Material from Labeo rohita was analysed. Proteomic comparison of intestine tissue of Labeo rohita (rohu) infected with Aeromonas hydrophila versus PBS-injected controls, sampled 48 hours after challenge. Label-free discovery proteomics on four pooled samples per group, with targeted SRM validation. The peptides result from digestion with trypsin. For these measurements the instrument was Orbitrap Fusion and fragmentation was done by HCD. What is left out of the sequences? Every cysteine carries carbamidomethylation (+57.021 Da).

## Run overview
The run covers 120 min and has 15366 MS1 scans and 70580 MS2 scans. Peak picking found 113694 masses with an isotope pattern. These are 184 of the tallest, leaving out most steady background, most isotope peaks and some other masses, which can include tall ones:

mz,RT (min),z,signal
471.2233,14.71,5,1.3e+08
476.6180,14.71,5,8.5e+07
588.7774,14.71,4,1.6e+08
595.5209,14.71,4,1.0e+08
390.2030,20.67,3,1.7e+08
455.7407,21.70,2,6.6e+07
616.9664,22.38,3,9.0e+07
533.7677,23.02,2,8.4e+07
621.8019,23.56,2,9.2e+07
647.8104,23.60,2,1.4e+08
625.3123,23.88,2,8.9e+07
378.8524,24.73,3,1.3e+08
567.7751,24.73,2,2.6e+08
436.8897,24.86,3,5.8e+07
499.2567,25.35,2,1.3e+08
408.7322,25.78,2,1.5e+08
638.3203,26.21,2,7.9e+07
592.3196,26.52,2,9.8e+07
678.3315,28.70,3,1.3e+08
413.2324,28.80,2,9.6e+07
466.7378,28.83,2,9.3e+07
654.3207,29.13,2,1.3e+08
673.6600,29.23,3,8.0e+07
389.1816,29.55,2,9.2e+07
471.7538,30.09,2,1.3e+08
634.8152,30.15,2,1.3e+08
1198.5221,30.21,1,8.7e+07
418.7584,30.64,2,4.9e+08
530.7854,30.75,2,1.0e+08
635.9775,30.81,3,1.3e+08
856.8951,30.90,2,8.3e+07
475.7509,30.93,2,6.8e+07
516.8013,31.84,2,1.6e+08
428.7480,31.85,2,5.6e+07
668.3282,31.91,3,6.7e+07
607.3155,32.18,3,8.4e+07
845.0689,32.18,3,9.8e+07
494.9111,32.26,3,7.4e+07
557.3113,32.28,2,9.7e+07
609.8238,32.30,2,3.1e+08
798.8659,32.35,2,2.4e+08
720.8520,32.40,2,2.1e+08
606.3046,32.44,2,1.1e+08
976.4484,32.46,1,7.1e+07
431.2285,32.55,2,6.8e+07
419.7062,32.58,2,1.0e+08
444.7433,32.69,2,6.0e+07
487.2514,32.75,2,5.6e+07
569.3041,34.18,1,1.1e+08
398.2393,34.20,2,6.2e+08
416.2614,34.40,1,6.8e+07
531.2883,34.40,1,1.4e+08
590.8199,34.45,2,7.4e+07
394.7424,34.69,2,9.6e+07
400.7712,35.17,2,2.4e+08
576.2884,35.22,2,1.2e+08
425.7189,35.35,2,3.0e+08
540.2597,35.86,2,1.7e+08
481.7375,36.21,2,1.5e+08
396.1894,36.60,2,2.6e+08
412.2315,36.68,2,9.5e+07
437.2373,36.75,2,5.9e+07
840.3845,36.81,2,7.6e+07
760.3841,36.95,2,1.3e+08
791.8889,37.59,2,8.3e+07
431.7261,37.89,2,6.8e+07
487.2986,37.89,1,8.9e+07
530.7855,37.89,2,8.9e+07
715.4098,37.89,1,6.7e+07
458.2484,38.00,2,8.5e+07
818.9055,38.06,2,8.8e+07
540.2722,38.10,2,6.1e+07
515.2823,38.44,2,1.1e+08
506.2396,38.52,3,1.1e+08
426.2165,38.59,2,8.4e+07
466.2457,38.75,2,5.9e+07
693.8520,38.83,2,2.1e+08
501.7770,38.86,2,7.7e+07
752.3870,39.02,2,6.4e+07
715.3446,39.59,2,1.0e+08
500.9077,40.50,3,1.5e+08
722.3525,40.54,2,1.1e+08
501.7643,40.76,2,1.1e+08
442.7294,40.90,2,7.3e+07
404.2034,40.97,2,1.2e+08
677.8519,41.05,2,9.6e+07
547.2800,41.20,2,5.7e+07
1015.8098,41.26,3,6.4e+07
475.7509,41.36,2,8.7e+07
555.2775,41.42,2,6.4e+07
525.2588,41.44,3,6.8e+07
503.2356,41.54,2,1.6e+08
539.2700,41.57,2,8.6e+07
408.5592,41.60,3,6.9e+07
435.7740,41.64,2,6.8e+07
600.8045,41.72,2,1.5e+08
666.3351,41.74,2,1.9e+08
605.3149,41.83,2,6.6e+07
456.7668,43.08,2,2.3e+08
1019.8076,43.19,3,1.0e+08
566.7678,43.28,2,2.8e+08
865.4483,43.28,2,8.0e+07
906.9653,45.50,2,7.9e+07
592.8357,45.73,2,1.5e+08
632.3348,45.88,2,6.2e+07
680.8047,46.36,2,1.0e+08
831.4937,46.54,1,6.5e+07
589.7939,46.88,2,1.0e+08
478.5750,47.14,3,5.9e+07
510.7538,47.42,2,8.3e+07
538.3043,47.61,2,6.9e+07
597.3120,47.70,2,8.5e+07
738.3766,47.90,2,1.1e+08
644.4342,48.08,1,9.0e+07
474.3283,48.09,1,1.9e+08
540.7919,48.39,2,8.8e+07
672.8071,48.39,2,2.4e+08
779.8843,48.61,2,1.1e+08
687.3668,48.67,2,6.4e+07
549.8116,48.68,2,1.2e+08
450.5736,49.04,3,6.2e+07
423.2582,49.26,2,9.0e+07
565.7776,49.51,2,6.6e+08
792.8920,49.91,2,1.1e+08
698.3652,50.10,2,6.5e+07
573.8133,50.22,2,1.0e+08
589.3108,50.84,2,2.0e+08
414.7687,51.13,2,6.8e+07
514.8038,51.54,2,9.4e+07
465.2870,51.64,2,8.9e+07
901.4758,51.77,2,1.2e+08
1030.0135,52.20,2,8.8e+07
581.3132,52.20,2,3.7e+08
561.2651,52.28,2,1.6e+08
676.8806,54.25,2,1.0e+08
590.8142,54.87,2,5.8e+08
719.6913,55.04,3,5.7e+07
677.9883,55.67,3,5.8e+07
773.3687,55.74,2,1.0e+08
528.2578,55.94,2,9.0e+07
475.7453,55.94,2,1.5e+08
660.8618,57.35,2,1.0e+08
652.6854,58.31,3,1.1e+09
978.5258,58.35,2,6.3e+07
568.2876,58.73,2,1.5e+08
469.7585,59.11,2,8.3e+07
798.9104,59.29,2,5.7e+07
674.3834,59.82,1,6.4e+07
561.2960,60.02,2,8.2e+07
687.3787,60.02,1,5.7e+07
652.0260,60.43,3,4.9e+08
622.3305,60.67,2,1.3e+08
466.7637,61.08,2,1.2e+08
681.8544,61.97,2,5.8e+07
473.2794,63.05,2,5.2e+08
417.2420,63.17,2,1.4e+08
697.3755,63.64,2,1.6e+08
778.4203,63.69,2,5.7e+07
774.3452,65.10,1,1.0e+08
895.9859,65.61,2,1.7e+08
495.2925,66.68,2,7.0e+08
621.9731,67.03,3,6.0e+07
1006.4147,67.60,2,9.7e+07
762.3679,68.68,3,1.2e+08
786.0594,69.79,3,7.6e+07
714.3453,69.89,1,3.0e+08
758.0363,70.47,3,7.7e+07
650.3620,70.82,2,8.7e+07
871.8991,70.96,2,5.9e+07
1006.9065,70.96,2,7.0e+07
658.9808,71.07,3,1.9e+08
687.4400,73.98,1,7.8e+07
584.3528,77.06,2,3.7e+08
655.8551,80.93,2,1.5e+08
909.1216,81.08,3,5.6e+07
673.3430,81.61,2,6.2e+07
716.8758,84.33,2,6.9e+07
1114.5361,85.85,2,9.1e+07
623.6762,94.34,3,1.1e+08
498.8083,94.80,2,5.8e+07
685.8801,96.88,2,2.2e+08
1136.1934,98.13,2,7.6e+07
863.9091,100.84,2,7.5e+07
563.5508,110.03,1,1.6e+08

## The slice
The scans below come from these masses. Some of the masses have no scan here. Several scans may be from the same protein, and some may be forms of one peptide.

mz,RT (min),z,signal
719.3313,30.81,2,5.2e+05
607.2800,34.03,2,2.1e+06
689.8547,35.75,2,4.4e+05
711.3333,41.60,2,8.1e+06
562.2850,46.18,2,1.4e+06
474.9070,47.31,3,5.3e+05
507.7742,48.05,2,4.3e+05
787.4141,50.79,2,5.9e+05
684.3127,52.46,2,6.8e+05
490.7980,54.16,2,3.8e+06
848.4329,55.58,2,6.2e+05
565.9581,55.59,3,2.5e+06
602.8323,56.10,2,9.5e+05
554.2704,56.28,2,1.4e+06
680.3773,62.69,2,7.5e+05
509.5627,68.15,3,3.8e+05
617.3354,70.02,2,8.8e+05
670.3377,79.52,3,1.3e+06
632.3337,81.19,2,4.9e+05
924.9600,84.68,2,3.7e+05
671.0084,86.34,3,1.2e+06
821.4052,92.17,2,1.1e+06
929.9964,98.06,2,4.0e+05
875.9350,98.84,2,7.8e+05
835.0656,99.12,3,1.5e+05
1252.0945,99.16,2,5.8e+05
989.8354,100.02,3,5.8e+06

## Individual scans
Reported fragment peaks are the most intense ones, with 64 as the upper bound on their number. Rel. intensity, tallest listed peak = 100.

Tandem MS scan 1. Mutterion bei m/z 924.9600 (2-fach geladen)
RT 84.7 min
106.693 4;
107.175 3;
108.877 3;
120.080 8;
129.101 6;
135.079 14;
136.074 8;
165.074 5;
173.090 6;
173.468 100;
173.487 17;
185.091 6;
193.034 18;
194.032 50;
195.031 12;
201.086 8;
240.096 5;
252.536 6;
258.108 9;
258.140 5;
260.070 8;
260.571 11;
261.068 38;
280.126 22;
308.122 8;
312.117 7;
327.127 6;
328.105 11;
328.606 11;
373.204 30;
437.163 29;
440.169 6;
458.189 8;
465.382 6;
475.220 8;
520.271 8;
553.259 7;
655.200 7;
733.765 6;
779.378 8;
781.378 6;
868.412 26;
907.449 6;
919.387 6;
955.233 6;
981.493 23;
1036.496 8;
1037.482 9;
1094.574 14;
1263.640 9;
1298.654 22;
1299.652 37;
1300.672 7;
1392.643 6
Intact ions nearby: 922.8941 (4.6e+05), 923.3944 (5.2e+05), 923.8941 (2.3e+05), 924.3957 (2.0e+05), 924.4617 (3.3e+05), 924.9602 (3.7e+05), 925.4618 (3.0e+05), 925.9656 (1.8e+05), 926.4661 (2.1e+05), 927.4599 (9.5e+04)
Match: NPHMFQLLTTGFESAR (0.60)
Source protein: Gypsy retrotransposon integrase-like protein 1 (H4Q32_029567, A0ABQ8L653), if the peptide is right
Labelled peaks: 120.080 imm. F, 868.412 b7, 981.493 b8, 1094.574 y10

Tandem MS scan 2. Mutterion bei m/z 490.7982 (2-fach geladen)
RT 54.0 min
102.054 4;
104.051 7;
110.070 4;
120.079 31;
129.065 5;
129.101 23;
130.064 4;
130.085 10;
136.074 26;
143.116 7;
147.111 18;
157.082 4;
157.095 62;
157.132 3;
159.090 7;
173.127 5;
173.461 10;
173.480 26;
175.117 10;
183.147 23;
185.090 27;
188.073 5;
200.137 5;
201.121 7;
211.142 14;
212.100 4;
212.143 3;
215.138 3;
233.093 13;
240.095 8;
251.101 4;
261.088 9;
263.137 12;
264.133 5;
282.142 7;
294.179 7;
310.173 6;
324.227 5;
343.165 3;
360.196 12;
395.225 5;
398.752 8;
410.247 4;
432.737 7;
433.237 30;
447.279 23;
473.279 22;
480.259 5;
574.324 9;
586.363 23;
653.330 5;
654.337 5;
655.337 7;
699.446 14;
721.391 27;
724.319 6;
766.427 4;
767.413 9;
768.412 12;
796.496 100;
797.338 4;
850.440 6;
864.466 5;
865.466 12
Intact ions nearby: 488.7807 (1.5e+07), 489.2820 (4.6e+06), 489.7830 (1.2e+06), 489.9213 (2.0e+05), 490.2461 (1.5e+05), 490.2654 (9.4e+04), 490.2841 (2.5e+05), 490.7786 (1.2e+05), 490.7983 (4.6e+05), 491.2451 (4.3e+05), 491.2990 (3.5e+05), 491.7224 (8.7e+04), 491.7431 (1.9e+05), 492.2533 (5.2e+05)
Match: SPPLLIAGGR (0.99)
Source protein: Flotillin (H4Q32_017695, A0ABQ8LY27)
Labelled peaks: 157.095 a2, 175.117 y1, 185.090 b2, 264.133 b3-H2O, 282.142 b3, 324.227 PLL internal, 360.196 y4, 395.225 b4, 398.752 y8++, 447.279 y9++, 473.279 y5, 586.363 y6, 699.446 y7, 796.496 y8

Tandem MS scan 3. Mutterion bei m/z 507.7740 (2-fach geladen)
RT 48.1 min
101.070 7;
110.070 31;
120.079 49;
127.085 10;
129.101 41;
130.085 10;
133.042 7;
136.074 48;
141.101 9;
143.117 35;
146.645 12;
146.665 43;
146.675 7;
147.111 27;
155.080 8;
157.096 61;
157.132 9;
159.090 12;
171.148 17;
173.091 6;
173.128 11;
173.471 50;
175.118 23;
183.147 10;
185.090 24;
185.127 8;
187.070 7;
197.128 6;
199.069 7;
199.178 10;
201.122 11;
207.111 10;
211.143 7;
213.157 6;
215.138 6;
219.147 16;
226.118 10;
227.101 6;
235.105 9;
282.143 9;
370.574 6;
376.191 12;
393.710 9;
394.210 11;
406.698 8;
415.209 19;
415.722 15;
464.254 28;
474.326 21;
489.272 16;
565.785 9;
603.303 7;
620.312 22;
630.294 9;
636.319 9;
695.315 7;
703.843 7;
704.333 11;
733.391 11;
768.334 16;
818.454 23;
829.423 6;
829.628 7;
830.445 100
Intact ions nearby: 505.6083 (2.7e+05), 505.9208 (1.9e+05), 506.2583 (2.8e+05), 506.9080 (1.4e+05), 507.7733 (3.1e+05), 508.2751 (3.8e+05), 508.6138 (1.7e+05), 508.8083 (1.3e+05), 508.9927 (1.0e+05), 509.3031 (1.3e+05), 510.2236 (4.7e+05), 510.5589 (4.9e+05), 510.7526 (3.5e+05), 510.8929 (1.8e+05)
Match: SPPLMISGGR (0.99)
Source protein: a variant or close relative of Flotillin (H4Q32_017695, A0ABQ8LY27)
Labelled peaks: 157.096 a2, 175.118 y1, 185.090 b2, 282.143 b3, 376.191 y4, 415.722 y8++, 464.254 y9++, 489.272 y5, 620.312 y6, 733.391 y7, 830.445 y8

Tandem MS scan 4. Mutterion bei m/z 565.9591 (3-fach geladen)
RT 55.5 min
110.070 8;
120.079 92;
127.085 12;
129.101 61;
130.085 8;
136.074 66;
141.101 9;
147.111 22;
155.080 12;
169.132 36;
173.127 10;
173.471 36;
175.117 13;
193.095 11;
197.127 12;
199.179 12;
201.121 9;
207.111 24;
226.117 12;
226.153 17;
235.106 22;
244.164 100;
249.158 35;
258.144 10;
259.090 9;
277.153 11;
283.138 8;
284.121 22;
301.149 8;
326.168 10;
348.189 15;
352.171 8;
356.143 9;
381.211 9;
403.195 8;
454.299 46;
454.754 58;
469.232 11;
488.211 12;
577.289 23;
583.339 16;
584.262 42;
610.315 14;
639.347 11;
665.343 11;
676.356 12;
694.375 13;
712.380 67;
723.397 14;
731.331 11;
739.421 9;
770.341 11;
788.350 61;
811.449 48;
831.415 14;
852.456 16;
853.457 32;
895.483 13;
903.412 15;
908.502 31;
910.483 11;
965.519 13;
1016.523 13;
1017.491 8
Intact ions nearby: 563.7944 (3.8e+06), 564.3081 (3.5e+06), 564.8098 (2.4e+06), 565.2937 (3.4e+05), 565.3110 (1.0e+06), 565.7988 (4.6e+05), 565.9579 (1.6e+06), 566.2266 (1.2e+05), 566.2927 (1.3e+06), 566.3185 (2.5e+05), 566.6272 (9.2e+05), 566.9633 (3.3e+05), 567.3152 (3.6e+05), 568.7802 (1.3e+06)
Match: GDKPADFGPVEEPLPK (0.99)
Source protein: Membrane-associated progesterone receptor component 1 (H4Q32_019105, A0ABQ8LKF8)
Labelled peaks: 120.079 imm. F, 127.085 GP-CO internal, 129.101 y1-H2O, 130.085 y1-NH3, 147.111 y1, 155.080 GP internal, 169.132 PV-CO internal, 197.127 PV internal, 226.117 b5-H2O++, 226.153 y2-H2O, 244.164 y2, 259.090 EE internal, 283.138 b3-H2O, 284.121 b3-NH3, 301.149 b3, 326.168 PVE internal, 356.143 EEP internal, 454.299 y4, 454.754 y8++, 469.232 b5, 488.211 PADFG internal, 583.339 y5, 584.262 b6, 665.343 PVEEPL internal, 694.375 y6-H2O, 712.380 y6, 731.331 b7, 770.341 b8-H2O, 788.350 b8, 811.449 y7, 908.502 y8, 965.519 y9

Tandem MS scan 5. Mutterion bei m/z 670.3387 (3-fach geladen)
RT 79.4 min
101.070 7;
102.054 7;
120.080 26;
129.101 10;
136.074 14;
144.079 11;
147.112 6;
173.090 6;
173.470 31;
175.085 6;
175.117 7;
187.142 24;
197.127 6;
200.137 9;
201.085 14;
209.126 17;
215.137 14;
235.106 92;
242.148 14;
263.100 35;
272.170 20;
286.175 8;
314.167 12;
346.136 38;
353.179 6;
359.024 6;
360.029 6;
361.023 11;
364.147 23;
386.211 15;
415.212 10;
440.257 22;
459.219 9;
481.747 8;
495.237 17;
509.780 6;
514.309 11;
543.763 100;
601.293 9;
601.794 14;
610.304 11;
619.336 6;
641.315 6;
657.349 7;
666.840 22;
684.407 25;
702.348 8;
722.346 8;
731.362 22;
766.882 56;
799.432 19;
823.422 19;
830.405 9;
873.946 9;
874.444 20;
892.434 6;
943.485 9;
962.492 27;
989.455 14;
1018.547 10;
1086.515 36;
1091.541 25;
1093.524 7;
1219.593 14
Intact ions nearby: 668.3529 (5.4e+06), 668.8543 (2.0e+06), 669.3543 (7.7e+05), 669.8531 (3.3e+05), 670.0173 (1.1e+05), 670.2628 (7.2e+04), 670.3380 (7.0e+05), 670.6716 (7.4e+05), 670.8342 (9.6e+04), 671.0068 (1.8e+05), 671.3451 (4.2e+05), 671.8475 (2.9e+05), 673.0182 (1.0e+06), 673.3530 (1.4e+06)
Match: DFTLAELQEYDGLKNPR (0.99)
Source protein: Membrane-associated progesterone receptor component 1 (H4Q32_019105, A0ABQ8LKF8)
Labelled peaks: 101.070 imm. Q, 102.054 imm. E, 120.080 imm. F, 136.074 imm. Y, 173.090 AE-CO internal, 175.117 y1, 187.142 TL-CO internal, 197.127 TL-H2O internal, 201.085 AE internal, 215.137 TL internal, 235.106 a2, 242.148 LQ internal, 263.100 b2, 272.170 y2, 286.175 TLA internal, 314.167 LAE internal, 346.136 b3-H2O, 364.147 b3, 386.211 y3, 415.212 TLAE internal, 459.219 b4-H2O, 481.747 y8++, 514.309 y4, 601.293 y10-H2O++, 601.794 y10-NH3++, 610.304 y10++, 666.840 y11++, 684.407 y6, 731.362 y12++, 766.882 y13++, 799.432 y7, 823.422 y14++, 873.946 y15++, 962.492 y8, 1091.541 y9, 1219.593 y10

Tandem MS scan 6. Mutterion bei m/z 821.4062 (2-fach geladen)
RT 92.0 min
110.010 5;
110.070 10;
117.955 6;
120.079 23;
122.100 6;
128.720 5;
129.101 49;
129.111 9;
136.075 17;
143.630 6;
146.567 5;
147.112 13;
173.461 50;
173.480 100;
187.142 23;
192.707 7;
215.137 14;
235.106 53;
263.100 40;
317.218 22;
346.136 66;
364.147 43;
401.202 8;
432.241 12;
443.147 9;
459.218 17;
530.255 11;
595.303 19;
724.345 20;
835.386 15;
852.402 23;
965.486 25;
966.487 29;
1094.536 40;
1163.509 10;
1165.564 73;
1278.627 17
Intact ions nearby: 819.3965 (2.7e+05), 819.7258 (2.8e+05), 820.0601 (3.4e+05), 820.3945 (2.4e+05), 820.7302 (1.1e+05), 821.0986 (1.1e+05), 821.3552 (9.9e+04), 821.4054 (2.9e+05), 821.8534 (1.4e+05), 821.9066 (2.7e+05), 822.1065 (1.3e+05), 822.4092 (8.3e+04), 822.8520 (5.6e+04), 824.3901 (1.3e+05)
Against scan 5, this peptide measures about 367.20 Da lighter. Shared peaks include scan 5's b2 and b3. Shifted by that mass: scan 5's y4 to 147.112 (y1 here), y6 to 317.218 (y3 here), y7 to 432.241 (y4 here), y8 to 595.303 (y5 here), y9 to 724.345 (y6 here).
Match: DFTLAELQEYDGLK (0.99)
Source protein: Membrane-associated progesterone receptor component 1 (H4Q32_019105, A0ABQ8LKF8)
Labelled peaks: 120.079 imm. F, 129.101 y1-H2O, 136.075 imm. Y, 147.112 y1, 187.142 TL-CO internal, 215.137 TL internal, 235.106 a2, 263.100 b2, 317.218 y3, 346.136 b3-H2O, 364.147 b3, 432.241 y4, 459.218 b4-H2O, 530.255 b5-H2O, 595.303 y5, 724.345 y6, 852.402 y7, 965.486 y8, 966.487 y8 M+1, 1094.536 y9, 1165.564 y10

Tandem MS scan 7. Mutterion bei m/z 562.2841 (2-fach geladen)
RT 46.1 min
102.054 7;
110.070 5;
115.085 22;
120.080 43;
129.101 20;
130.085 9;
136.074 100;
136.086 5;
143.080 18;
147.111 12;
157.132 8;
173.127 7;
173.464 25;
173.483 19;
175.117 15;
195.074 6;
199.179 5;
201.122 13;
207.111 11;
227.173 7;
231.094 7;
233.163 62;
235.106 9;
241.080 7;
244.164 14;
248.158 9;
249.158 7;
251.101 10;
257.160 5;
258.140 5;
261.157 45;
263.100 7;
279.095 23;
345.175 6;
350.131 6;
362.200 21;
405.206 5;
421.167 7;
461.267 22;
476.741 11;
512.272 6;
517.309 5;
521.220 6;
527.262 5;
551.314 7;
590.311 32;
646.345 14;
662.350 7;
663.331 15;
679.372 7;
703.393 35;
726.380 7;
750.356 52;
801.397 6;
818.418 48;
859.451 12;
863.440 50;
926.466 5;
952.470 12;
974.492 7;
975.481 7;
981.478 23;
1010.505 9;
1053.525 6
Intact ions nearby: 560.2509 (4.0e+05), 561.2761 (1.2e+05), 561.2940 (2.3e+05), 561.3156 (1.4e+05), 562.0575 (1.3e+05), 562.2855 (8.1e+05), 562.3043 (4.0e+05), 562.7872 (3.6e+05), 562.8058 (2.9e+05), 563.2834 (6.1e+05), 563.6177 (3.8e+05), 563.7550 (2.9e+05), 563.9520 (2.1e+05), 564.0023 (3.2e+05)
Match: AAYDIEVNTK (0.99)
Source protein: Flotillin (H4Q32_017695, A0ABQ8LY27)
Labelled peaks: 102.054 imm. E, 115.085 a2, 129.101 y1-H2O, 130.085 y1-NH3, 136.074 imm. Y, 143.080 b2, 147.111 y1, 248.158 y2, 345.175 y3-NH3, 350.131 AYD internal, 362.200 y3, 421.167 b4, 461.267 y4, 521.220 YDIE internal, 590.311 y5, 703.393 y6, 801.397 y7-NH3, 818.418 y7, 981.478 y8

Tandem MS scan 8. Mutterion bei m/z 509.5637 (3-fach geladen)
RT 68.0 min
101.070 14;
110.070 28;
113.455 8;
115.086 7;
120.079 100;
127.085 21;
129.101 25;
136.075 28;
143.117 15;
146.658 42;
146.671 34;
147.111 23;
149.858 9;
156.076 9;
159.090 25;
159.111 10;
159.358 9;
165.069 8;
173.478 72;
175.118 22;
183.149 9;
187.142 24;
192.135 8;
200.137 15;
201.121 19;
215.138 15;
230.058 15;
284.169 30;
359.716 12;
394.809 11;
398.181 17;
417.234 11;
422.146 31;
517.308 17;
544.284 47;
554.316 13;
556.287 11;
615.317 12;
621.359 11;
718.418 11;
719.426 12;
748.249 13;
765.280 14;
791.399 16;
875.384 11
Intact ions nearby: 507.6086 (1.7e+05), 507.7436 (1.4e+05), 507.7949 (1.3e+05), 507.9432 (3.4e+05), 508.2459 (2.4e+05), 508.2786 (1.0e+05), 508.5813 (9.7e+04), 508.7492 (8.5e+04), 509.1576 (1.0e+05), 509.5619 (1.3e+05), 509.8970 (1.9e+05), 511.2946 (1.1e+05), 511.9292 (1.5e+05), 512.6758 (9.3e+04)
Match: CNFIDDFAPYHK (0.80)
Source protein: Arginine deiminase type-2 (ROHU_011316, A0A498LR20), if the peptide is right
Labelled peaks: 110.070 imm. H, 120.079 imm. F, 129.101 y1-H2O, 136.075 imm. Y, 147.111 y1, 284.169 y2, 398.181 PYH internal, 422.146 b3, 544.284 y4, 615.317 y5, 748.249 b6-NH3, 765.280 b6

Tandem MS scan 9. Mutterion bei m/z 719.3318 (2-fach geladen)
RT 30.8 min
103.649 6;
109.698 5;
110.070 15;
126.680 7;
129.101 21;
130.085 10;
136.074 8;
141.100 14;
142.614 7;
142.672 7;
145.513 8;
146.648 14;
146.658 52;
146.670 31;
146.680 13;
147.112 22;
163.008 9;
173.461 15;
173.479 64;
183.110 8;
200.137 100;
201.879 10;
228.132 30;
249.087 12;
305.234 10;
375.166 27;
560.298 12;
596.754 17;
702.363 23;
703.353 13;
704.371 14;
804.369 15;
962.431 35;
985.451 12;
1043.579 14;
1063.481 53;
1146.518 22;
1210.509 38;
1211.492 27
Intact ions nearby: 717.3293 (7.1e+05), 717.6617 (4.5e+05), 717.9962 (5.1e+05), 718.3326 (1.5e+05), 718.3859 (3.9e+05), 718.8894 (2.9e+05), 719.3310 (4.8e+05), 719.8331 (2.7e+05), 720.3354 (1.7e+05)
Match: NIM(ox)TGTEDNEAVK (0.99)
Source protein: Protein S100-A11 (H4Q32_006444, A0ABQ8LTV8)
Labelled peaks: 129.101 y1-H2O, 130.085 y1-NH3, 147.112 y1, 200.137 a2, 228.132 b2, 249.087 M(ox)T internal, 375.166 b3, 560.298 y5, 596.754 y11-H2O++, 804.369 y7, 962.431 y9, 1063.481 y10, 1146.518 y11-CH4SO, 1210.509 y11

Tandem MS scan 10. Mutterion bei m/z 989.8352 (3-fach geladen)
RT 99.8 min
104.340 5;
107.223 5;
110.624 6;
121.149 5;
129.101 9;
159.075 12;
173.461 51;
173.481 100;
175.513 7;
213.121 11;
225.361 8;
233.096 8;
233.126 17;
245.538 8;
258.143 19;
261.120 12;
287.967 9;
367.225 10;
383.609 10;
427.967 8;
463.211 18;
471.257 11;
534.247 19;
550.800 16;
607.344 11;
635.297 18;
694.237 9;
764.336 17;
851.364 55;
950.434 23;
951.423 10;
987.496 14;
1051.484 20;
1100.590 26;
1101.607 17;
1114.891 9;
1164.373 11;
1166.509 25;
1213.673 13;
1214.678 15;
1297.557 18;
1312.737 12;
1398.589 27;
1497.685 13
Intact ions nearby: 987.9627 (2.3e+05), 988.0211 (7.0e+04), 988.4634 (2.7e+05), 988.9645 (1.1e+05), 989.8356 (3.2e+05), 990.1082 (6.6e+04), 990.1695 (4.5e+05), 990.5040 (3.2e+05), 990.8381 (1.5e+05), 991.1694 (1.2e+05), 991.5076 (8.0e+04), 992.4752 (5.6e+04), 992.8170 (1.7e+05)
Match: SAVPYPLTTNSILIVTMDTVSETANDSK (0.90)
Source protein: Arginine deiminase type-2 (ROHU_011316, A0A498LR20)
Labelled peaks: 129.101 y1-H2O, 159.075 b2, 258.143 b3, 463.211 y4, 471.257 PYPL internal, 534.247 y5, 635.297 y6, 764.336 y7, 851.364 y8, 950.434 y9, 1051.484 y10, 1166.509 y11, 1297.557 y12, 1398.589 y13

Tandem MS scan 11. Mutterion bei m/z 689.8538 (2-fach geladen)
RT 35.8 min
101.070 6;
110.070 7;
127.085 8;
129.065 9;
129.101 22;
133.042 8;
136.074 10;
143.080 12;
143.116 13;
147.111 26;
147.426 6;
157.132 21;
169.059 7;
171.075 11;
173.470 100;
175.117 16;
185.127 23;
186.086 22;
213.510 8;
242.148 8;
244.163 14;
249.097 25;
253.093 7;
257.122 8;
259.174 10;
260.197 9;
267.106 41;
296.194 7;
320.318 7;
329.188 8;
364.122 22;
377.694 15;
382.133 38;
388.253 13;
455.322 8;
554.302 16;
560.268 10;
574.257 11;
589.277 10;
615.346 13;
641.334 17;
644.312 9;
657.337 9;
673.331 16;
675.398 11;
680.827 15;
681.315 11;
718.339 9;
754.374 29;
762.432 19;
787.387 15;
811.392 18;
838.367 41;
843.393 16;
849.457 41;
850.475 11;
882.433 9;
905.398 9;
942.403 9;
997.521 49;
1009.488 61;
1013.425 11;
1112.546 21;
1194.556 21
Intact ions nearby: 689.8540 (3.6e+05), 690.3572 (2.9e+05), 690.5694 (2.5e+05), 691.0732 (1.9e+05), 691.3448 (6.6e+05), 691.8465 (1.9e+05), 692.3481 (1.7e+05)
Match: LAGQCSSSTVQIK (0.99)
Source protein: POF1B-like isoform X2 (ROHU_030507, A0A498LZW9)
Labelled peaks: 101.070 imm. Q, 129.101 y1-H2O, 133.042 imm. C(cam), 147.111 y1, 157.132 a2, 185.127 b2, 242.148 b3, 257.122 AGQ internal, 260.197 y2, 388.253 y3, 560.268 y10-H2O++, 589.277 y11-NH3++, 675.398 y6, 762.432 y7, 849.457 y8, 1009.488 y9, 1194.556 y11

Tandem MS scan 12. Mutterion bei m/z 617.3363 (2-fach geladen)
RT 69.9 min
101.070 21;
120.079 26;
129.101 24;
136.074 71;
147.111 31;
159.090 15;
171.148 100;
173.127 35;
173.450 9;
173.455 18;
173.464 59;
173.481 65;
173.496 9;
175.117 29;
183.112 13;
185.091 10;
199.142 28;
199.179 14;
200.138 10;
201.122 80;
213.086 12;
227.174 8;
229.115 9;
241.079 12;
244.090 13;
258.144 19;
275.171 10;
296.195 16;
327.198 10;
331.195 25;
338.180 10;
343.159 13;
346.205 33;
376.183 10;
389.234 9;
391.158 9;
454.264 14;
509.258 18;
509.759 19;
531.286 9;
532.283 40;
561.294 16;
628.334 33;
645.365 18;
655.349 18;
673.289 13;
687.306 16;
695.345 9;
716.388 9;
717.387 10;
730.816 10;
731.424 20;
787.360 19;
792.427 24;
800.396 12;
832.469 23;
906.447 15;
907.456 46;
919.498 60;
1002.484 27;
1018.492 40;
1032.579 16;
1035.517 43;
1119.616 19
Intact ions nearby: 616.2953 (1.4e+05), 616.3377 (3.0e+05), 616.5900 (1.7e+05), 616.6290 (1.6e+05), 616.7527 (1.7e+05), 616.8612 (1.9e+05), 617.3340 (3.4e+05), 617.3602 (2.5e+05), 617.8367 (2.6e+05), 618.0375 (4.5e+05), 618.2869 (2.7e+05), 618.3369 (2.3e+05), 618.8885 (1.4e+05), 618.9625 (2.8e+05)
Match: VVQDFLWAQK (0.99)
Source protein: Arginine deiminase type-2 (ROHU_011316, A0A498LR20)
Labelled peaks: 101.070 imm. Q, 120.079 imm. F, 129.101 y1-H2O, 147.111 y1, 159.090 imm. W, 171.148 a2, 199.142 b2, 258.144 y2-NH3, 275.171 y2, 327.198 b3, 343.159 VQD internal, 346.205 y3, 376.183 DFL internal, 391.158 QDF internal, 509.258 y8-H2O++, 509.759 y8-H2O++ M+1, 532.283 y4, 628.334 y5-NH3, 645.365 y5, 792.427 y6, 907.456 y7, 1018.492 y8-NH3, 1035.517 y8

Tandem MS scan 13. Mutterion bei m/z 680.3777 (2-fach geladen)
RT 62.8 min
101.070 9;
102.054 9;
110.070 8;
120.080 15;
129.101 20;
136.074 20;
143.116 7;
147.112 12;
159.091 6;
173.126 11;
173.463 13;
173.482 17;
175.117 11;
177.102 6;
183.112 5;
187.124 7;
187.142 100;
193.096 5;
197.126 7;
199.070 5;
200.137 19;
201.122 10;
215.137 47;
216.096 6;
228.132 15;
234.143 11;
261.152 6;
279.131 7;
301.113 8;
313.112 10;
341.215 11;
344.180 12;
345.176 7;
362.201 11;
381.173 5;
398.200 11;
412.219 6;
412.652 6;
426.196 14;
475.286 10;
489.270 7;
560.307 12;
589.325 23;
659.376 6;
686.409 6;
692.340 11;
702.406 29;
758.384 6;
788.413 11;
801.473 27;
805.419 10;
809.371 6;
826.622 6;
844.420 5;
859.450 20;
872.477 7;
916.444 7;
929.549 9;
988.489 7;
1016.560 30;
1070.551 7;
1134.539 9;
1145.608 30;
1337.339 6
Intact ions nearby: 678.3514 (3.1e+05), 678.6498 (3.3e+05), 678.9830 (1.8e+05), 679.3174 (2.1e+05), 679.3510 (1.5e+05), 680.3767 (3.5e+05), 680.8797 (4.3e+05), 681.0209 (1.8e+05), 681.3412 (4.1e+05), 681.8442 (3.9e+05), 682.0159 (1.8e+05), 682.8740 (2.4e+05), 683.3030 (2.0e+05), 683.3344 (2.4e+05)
Match: TLESQVLNLQSK (0.99)
Source protein: POF1B-like isoform X2 (ROHU_030507, A0A498LZW9)
Labelled peaks: 101.070 imm. Q, 102.054 imm. E, 129.101 y1-H2O, 147.112 y1, 187.142 a2, 197.126 b2-H2O, 200.137 QV-CO internal, 215.137 b2, 216.096 SQ internal, 228.132 QV internal, 234.143 y2, 341.215 QVL internal, 344.180 b3, 345.176 y3-NH3, 362.201 y3, 475.286 y4, 589.325 y5, 702.406 y6, 801.473 y7, 1016.560 y9, 1145.608 y10

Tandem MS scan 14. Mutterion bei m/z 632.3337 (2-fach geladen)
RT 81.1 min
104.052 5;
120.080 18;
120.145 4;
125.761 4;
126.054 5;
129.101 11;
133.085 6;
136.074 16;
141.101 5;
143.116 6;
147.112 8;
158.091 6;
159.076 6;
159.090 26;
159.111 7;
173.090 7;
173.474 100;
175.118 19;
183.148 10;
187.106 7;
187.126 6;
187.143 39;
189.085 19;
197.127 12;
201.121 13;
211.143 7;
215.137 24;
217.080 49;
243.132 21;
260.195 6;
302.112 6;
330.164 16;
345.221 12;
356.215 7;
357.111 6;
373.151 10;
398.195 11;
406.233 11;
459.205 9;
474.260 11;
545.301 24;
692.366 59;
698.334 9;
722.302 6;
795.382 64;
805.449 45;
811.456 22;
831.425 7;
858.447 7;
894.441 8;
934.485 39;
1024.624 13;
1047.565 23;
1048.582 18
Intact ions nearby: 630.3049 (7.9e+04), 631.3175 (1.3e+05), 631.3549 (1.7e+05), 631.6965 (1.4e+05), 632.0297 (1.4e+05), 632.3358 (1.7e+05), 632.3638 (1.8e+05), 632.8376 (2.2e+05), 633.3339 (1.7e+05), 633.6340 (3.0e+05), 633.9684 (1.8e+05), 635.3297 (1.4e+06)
Match: SELELFAEGLR (0.99)
Source protein: Arginine deiminase type-2 (ROHU_011316, A0A498LR20)
Labelled peaks: 120.080 imm. F, 158.091 y1-NH3, 175.118 y1, 189.085 a2, 217.080 b2, 330.164 b3, 345.221 y3, 356.215 LEL internal, 459.205 b4, 474.260 y4, 545.301 y5, 692.366 y6, 805.449 y7, 934.485 y8, 1047.565 y9

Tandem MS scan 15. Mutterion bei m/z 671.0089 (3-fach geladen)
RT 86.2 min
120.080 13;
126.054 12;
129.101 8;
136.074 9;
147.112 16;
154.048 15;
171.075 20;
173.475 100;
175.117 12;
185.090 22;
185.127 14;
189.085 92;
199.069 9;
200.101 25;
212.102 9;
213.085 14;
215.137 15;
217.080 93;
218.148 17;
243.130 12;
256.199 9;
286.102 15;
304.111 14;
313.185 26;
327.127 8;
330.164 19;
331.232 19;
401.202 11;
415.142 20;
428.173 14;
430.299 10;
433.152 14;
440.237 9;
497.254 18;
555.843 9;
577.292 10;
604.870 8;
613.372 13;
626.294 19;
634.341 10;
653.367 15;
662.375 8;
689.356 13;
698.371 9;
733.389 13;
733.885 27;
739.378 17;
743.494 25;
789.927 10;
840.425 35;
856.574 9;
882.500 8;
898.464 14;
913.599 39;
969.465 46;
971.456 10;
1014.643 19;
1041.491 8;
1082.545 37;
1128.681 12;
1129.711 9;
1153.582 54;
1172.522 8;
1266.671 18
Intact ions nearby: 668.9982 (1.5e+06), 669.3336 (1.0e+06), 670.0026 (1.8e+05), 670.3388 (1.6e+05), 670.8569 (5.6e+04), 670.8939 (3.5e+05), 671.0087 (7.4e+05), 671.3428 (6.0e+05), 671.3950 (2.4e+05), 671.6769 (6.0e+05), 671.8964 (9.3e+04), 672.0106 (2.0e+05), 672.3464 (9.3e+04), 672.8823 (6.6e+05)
Match: SESEIAQIALETLEGHQR (0.99)
Source protein: Flotillin (H4Q32_017695, A0ABQ8LY27)
Labelled peaks: 175.117 y1, 185.127 IA internal, 189.085 a2, 199.069 b2-H2O, 200.101 AQ internal, 215.137 TL internal, 217.080 b2, 243.130 EI internal, 286.102 b3-H2O, 304.111 b3, 313.185 IAQ internal, 330.164 SEI internal, 401.202 SEIA internal, 415.142 b4-H2O, 433.152 b4, 440.237 y3, 497.254 y4, 577.292 y10++, 626.294 y5, 689.356 y12-NH3++, 733.389 y13++, 739.378 y6, 789.927 y14++, 840.425 y7, 969.465 y8, 1082.545 y9, 1153.582 y10, 1266.671 y11
Another precursor seems to contribute: DPNTGLSLLVIAK (2+), giving 147.112 y1, 213.085 b2, 218.148 y2, 327.127 b3, 331.232 y3, 428.173 b4, 430.299 y4, 743.494 y7, 856.574 y8, 913.599 y9, 1014.643 y10, 1128.681 y11

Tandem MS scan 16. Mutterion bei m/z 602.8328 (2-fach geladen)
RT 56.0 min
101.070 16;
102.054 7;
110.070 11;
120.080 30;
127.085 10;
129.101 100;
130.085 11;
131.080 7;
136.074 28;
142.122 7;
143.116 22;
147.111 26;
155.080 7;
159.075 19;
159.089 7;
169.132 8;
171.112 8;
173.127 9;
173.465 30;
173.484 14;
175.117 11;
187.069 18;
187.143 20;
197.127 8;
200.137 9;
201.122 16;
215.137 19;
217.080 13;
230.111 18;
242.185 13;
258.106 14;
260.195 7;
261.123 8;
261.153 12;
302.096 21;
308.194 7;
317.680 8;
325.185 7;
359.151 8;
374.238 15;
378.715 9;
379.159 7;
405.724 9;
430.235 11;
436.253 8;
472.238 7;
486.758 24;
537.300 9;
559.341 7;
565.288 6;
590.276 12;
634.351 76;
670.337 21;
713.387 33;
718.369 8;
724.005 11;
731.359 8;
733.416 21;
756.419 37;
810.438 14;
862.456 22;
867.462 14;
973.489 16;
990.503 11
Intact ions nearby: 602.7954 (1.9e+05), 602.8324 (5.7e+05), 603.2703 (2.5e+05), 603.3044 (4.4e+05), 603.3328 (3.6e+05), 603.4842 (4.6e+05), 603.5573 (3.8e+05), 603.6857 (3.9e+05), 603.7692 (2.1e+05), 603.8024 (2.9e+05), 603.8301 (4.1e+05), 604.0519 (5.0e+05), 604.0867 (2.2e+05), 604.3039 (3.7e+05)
Match: LTQEVPYLGGK (0.99)
Source protein: Arginine deiminase type-2 (ROHU_011316, A0A498LR20)
Labelled peaks: 101.070 imm. Q, 102.054 imm. E, 129.101 y1-H2O, 130.085 y1-NH3, 136.074 imm. Y, 147.111 y1, 187.143 a2, 197.127 b2-H2O, 215.137 b2, 261.153 y3, 317.680 y6++, 325.185 b3-H2O, 359.151 TQE internal, 374.238 y4, 472.238 b4, 486.758 y9-H2O++, 537.300 y5, 634.351 y6, 733.416 y7, 862.456 y8, 973.489 y9-NH3, 990.503 y9

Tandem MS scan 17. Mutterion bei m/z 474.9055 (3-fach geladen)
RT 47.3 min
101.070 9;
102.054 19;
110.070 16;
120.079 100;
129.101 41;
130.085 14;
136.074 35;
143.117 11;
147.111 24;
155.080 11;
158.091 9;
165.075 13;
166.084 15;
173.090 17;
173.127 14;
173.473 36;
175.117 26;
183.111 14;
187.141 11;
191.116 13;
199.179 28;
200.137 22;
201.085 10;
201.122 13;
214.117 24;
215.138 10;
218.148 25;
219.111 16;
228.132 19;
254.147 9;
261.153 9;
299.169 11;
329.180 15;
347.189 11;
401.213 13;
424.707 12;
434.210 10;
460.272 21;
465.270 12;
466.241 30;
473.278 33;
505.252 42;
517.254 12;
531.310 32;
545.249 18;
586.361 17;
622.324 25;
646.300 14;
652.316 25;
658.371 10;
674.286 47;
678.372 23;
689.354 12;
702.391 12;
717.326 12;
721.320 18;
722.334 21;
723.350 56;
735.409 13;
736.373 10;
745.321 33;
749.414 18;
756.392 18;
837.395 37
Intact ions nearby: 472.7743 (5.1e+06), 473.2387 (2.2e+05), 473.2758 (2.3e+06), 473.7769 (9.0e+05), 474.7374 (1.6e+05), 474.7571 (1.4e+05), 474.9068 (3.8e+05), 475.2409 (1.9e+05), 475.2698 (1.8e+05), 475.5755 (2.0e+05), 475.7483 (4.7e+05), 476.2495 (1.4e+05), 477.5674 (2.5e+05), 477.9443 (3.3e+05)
Match: MRGEAEAFALEAK (0.99)
Source protein: Flotillin (H4Q32_017695, A0ABQ8LY27)
Labelled peaks: 102.054 imm. E, 120.079 imm. F, 129.101 y1-H2O, 130.085 y1-NH3, 147.111 y1, 173.090 b3++, 200.137 y2-H2O, 201.122 y2-NH3, 218.148 y2, 329.180 y3-H2O, 347.189 y3, 460.272 y4, 466.241 y9-H2O++, 517.254 a5, 531.310 y5, 545.249 b5, 674.286 b6, 678.372 y6, 717.326 a7, 745.321 b7, 749.414 y7

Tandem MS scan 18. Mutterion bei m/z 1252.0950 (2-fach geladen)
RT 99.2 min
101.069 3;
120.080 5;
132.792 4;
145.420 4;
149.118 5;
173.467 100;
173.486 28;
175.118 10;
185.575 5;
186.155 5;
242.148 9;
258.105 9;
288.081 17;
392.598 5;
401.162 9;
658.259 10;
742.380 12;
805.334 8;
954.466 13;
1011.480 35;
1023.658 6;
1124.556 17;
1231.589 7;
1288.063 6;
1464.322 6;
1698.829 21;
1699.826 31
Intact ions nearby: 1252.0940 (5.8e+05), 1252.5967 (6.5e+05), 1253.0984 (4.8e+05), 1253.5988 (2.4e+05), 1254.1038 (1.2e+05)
Match: DGDLQEFPYNSILGPDFGYVTR (0.90)
Source protein: Arginine deiminase type-2 (ROHU_011316, A0A498LR20)
Labelled peaks: 101.069 imm. Q, 120.080 imm. F, 175.118 y1, 242.148 LQ internal, 258.105 QE internal, 288.081 b3, 401.162 b4, 658.259 b6, 742.380 y6, 805.334 b7, 954.466 y8, 1011.480 y9, 1124.556 y10, 1698.829 y15, 1699.826 y15 M+1

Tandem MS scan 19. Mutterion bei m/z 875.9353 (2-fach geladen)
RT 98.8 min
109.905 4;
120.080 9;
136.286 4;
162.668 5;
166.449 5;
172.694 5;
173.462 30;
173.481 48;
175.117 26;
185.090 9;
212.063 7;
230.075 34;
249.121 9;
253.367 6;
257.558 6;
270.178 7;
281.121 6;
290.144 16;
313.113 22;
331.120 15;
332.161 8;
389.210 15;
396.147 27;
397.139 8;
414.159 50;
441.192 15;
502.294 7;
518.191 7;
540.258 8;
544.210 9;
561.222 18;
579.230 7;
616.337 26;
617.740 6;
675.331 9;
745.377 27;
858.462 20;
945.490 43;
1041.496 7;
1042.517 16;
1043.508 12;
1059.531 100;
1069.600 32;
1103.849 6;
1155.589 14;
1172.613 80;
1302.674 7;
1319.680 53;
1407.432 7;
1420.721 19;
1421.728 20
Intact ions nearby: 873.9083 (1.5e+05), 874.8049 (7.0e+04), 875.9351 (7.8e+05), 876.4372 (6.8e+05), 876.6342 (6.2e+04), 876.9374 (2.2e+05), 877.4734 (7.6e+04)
Match: DNTTFLNSIENLVDR (0.99)
Source protein: Arginine deiminase type-2 (ROHU_011316, A0A498LR20)
Labelled peaks: 120.080 imm. F, 175.117 y1, 212.063 b2-H2O, 230.075 b2, 249.121 TF internal, 290.144 y2, 313.113 b3-H2O, 331.120 b3, 389.210 y3, 414.159 b4-H2O, 502.294 y4, 561.222 b5-H2O, 579.230 b5, 616.337 y5, 745.377 y6, 858.462 y7, 945.490 y8, 1042.517 y9-NH3, 1059.531 y9, 1155.589 y10-NH3, 1172.613 y10, 1319.680 y11, 1420.721 y12, 1421.728 y12 M+1

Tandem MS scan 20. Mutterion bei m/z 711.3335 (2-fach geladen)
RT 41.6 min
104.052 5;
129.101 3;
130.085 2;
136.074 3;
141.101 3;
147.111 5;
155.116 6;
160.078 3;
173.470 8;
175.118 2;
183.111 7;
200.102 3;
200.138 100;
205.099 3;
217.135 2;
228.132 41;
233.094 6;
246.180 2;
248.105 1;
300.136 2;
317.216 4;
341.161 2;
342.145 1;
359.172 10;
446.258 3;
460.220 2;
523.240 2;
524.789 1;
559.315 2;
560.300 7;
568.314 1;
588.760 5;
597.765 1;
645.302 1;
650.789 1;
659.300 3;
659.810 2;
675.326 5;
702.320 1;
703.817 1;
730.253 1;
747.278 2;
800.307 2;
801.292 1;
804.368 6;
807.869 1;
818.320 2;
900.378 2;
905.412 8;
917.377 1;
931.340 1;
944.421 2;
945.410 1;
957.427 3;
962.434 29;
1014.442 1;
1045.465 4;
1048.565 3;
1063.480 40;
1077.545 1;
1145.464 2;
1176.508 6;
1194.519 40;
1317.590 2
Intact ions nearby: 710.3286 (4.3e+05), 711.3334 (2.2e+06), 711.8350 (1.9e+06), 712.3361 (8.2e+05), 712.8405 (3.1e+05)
Relative to scan 9, this peptide measures about 16.00 Da lighter. The peaks in common include scan 9's b2, y1, y5, y7, y9 and y10. Moved by the same mass: scan 9's b3 to 359.172, y11 to 1194.519.
Match: NIMTGTEDNEAVK (0.99)
Source protein: Protein S100-A11 (H4Q32_006444, A0ABQ8LTV8)
Labelled peaks: 104.052 imm. M, 129.101 y1-H2O, 130.085 y1-NH3, 147.111 y1, 200.138 a2, 205.099 MT-CO internal, 228.132 b2, 233.094 MT internal, 246.180 y2, 317.216 y3, 341.161 b3-H2O, 342.145 b3-NH3, 359.172 b3, 446.258 y4, 460.220 b4, 523.240 y10-H2O++, 560.300 y5, 588.760 y11-H2O++, 597.765 y11++, 645.302 y12-H2O++, 675.326 y6, 702.320 precursor-H2O++, 804.368 y7, 905.412 y8, 944.421 y9-H2O, 945.410 y9-NH3, 962.434 y9, 1045.465 y10-H2O, 1063.480 y10, 1176.508 y11-H2O, 1194.519 y11

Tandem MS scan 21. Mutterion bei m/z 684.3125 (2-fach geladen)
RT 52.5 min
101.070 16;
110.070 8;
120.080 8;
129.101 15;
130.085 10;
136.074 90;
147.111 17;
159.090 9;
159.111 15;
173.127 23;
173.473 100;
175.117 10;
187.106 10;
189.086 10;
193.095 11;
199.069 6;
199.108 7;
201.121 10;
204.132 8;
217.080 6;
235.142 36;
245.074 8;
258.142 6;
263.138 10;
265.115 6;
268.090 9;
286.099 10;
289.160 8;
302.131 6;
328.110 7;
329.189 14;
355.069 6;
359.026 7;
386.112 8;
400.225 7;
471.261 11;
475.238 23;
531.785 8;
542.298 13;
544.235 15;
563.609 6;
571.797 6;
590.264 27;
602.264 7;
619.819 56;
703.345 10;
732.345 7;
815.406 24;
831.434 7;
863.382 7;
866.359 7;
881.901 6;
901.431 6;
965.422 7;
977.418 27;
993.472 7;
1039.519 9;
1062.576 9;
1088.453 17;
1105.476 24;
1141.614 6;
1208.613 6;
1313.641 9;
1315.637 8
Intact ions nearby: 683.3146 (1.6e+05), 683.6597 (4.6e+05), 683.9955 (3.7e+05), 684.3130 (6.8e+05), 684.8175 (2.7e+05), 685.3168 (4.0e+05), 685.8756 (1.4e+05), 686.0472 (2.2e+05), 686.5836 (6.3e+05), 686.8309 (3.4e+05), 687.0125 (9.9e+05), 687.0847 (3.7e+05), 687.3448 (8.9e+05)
Match: YVQNCIDWNR (0.99)
Source protein: Arginine deiminase type-2 (ROHU_011316, A0A498LR20)
Labelled peaks: 101.070 imm. Q, 136.074 imm. Y, 159.090 imm. W, 175.117 y1, 235.142 a2, 263.138 b2, 289.160 y2, 475.238 y3, 544.235 y8-H2O++, 590.264 y4, 703.345 y5, 863.382 y6, 977.418 y7, 1088.453 y8-NH3, 1105.476 y8

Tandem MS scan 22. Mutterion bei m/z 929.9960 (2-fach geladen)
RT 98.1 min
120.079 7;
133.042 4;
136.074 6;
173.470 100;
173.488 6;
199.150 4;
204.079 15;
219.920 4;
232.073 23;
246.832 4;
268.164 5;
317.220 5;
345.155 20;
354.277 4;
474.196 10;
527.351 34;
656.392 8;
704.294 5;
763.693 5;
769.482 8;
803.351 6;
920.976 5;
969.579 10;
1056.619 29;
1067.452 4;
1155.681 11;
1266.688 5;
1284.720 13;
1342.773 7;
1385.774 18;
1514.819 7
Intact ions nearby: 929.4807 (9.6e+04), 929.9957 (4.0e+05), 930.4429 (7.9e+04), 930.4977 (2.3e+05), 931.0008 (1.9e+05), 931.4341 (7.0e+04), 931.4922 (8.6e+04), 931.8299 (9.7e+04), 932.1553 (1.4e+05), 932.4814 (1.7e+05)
Match: CALETEVSSLLEPLGLK (0.99)
Source protein: Arginine deiminase type-2 (ROHU_011316, A0A498LR20)
Labelled peaks: 133.042 a1, 204.079 a2, 232.073 b2, 268.164 PLG internal, 317.220 y3, 345.155 b3, 474.196 b4, 527.351 y5, 656.392 y6, 704.294 b6, 769.482 y7, 803.351 b7, 920.976 precursor-H2O++, 969.579 y9, 1056.619 y10, 1155.681 y11, 1284.720 y12, 1385.774 y13, 1514.819 y14

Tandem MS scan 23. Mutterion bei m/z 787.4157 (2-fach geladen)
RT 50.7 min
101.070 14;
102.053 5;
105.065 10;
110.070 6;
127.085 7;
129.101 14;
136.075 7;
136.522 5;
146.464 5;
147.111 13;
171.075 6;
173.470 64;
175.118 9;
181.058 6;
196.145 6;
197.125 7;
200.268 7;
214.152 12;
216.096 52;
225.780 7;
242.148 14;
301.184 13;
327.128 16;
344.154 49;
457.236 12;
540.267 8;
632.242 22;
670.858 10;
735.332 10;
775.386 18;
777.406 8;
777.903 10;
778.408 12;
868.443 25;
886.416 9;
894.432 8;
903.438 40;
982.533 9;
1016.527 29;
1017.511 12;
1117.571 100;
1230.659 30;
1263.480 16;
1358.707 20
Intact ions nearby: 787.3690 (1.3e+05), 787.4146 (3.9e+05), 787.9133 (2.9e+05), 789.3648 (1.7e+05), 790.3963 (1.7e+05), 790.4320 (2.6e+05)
Match: SQQITLQEQEITR (0.99)
Source protein: a variant or close relative of Flotillin (H4Q32_017695, A0ABQ8LY27)
Labelled peaks: 101.070 imm. Q, 102.053 imm. E, 175.118 y1, 214.152 QI-CO internal, 216.096 b2, 242.148 QI internal, 327.128 b3-NH3, 344.154 b3, 457.236 b4, 540.267 b5-H2O, 670.858 y11-H2O++, 775.386 y6, 778.408 precursor-H2O++, 886.416 y7-NH3, 903.438 y7, 1016.527 y8, 1117.571 y9, 1230.659 y10, 1358.707 y11

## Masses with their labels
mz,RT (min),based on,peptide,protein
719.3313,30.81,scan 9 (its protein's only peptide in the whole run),NIM(ox)TGTEDNEAVK,Protein S100-A11 (A0ABQ8LTV8) (rests on one peptide)
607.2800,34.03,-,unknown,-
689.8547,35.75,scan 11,LAGQCSSSTVQIK,POF1B-like isoform X2 (A0A498LZW9)
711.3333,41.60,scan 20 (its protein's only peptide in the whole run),NIMTGTEDNEAVK,Protein S100-A11 (A0ABQ8LTV8) (rests on one peptide)
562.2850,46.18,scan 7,AAYDIEVNTK,Flotillin (A0ABQ8LY27)
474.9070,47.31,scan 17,MRGEAEAFALEAK,Flotillin (A0ABQ8LY27)
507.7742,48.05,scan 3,SPPLMISGGR,a variant or close relative of Flotillin (A0ABQ8LY27)
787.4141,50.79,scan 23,SQQITLQEQEITR,a variant or close relative of Flotillin (A0ABQ8LY27)
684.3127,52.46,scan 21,YVQNCIDWNR,Arginine deiminase type-2 (A0A498LR20)
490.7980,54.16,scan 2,SPPLLIAGGR,Flotillin (A0ABQ8LY27)
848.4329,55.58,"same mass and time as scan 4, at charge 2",GDKPADFGPVEEPLPK,Membrane-associated progesterone receptor component 1 (A0ABQ8LKF8)
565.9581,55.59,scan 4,GDKPADFGPVEEPLPK,Membrane-associated progesterone receptor component 1 (A0ABQ8LKF8)
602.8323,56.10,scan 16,LTQEVPYLGGK,Arginine deiminase type-2 (A0A498LR20)
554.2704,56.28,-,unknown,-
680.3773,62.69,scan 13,TLESQVLNLQSK,POF1B-like isoform X2 (A0A498LZW9)
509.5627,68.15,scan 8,CNFIDDFAPYHK (uncertain),"Arginine deiminase type-2 (A0A498LR20), if the peptide is right"
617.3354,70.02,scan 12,VVQDFLWAQK,Arginine deiminase type-2 (A0A498LR20)
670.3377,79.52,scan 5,DFTLAELQEYDGLKNPR,Membrane-associated progesterone receptor component 1 (A0ABQ8LKF8)
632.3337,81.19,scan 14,SELELFAEGLR,Arginine deiminase type-2 (A0A498LR20)
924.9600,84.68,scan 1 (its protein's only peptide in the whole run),NPHMFQLLTTGFESAR (uncertain),"Gypsy retrotransposon integrase-like protein 1 (A0ABQ8L653), if the peptide is right (rests on one peptide)"
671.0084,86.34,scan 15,SESEIAQIALETLEGHQR,Flotillin (A0ABQ8LY27)
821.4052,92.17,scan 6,DFTLAELQEYDGLK,Membrane-associated progesterone receptor component 1 (A0ABQ8LKF8)
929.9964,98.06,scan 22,CALETEVSSLLEPLGLK,Arginine deiminase type-2 (A0A498LR20)
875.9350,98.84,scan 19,DNTTFLNSIENLVDR,Arginine deiminase type-2 (A0A498LR20)
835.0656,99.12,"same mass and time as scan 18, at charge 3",DGDLQEFPYNSILGPDFGYVTR,Arginine deiminase type-2 (A0A498LR20)
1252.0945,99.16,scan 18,DGDLQEFPYNSILGPDFGYVTR,Arginine deiminase type-2 (A0A498LR20)
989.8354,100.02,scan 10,SAVPYPLTTNSILIVTMDTVSETANDSK,Arginine deiminase type-2 (A0A498LR20)

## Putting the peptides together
- Scans 2, 3, 7, 15, 17 and 23: 6 peptides of Flotillin (H4Q32_017695, A0ABQ8LY27) or of its close relatives.
- Scans 4, 5 and 6: 3 peptides of Membrane-associated progesterone receptor component 1 (H4Q32_019105, A0ABQ8LKF8). These scans cover residues 52-67 and 72-88 of its 192 residues.
- Scans 10, 12, 14, 16, 18, 19, 21 and 22: 8 peptides of Arginine deiminase type-2 (ROHU_011316, A0A498LR20). These scans cover residues 60-87, 191-212, 272-286, 330-351, 403-412, 496-505 and 568-584 of its 621 residues. Scan 8 may belong here too.
- Scans 11 and 13: 2 peptides of POF1B-like isoform X2 (ROHU_030507, A0A498LZW9). These scans cover residues 308-319 and 348-360 of its 449 residues.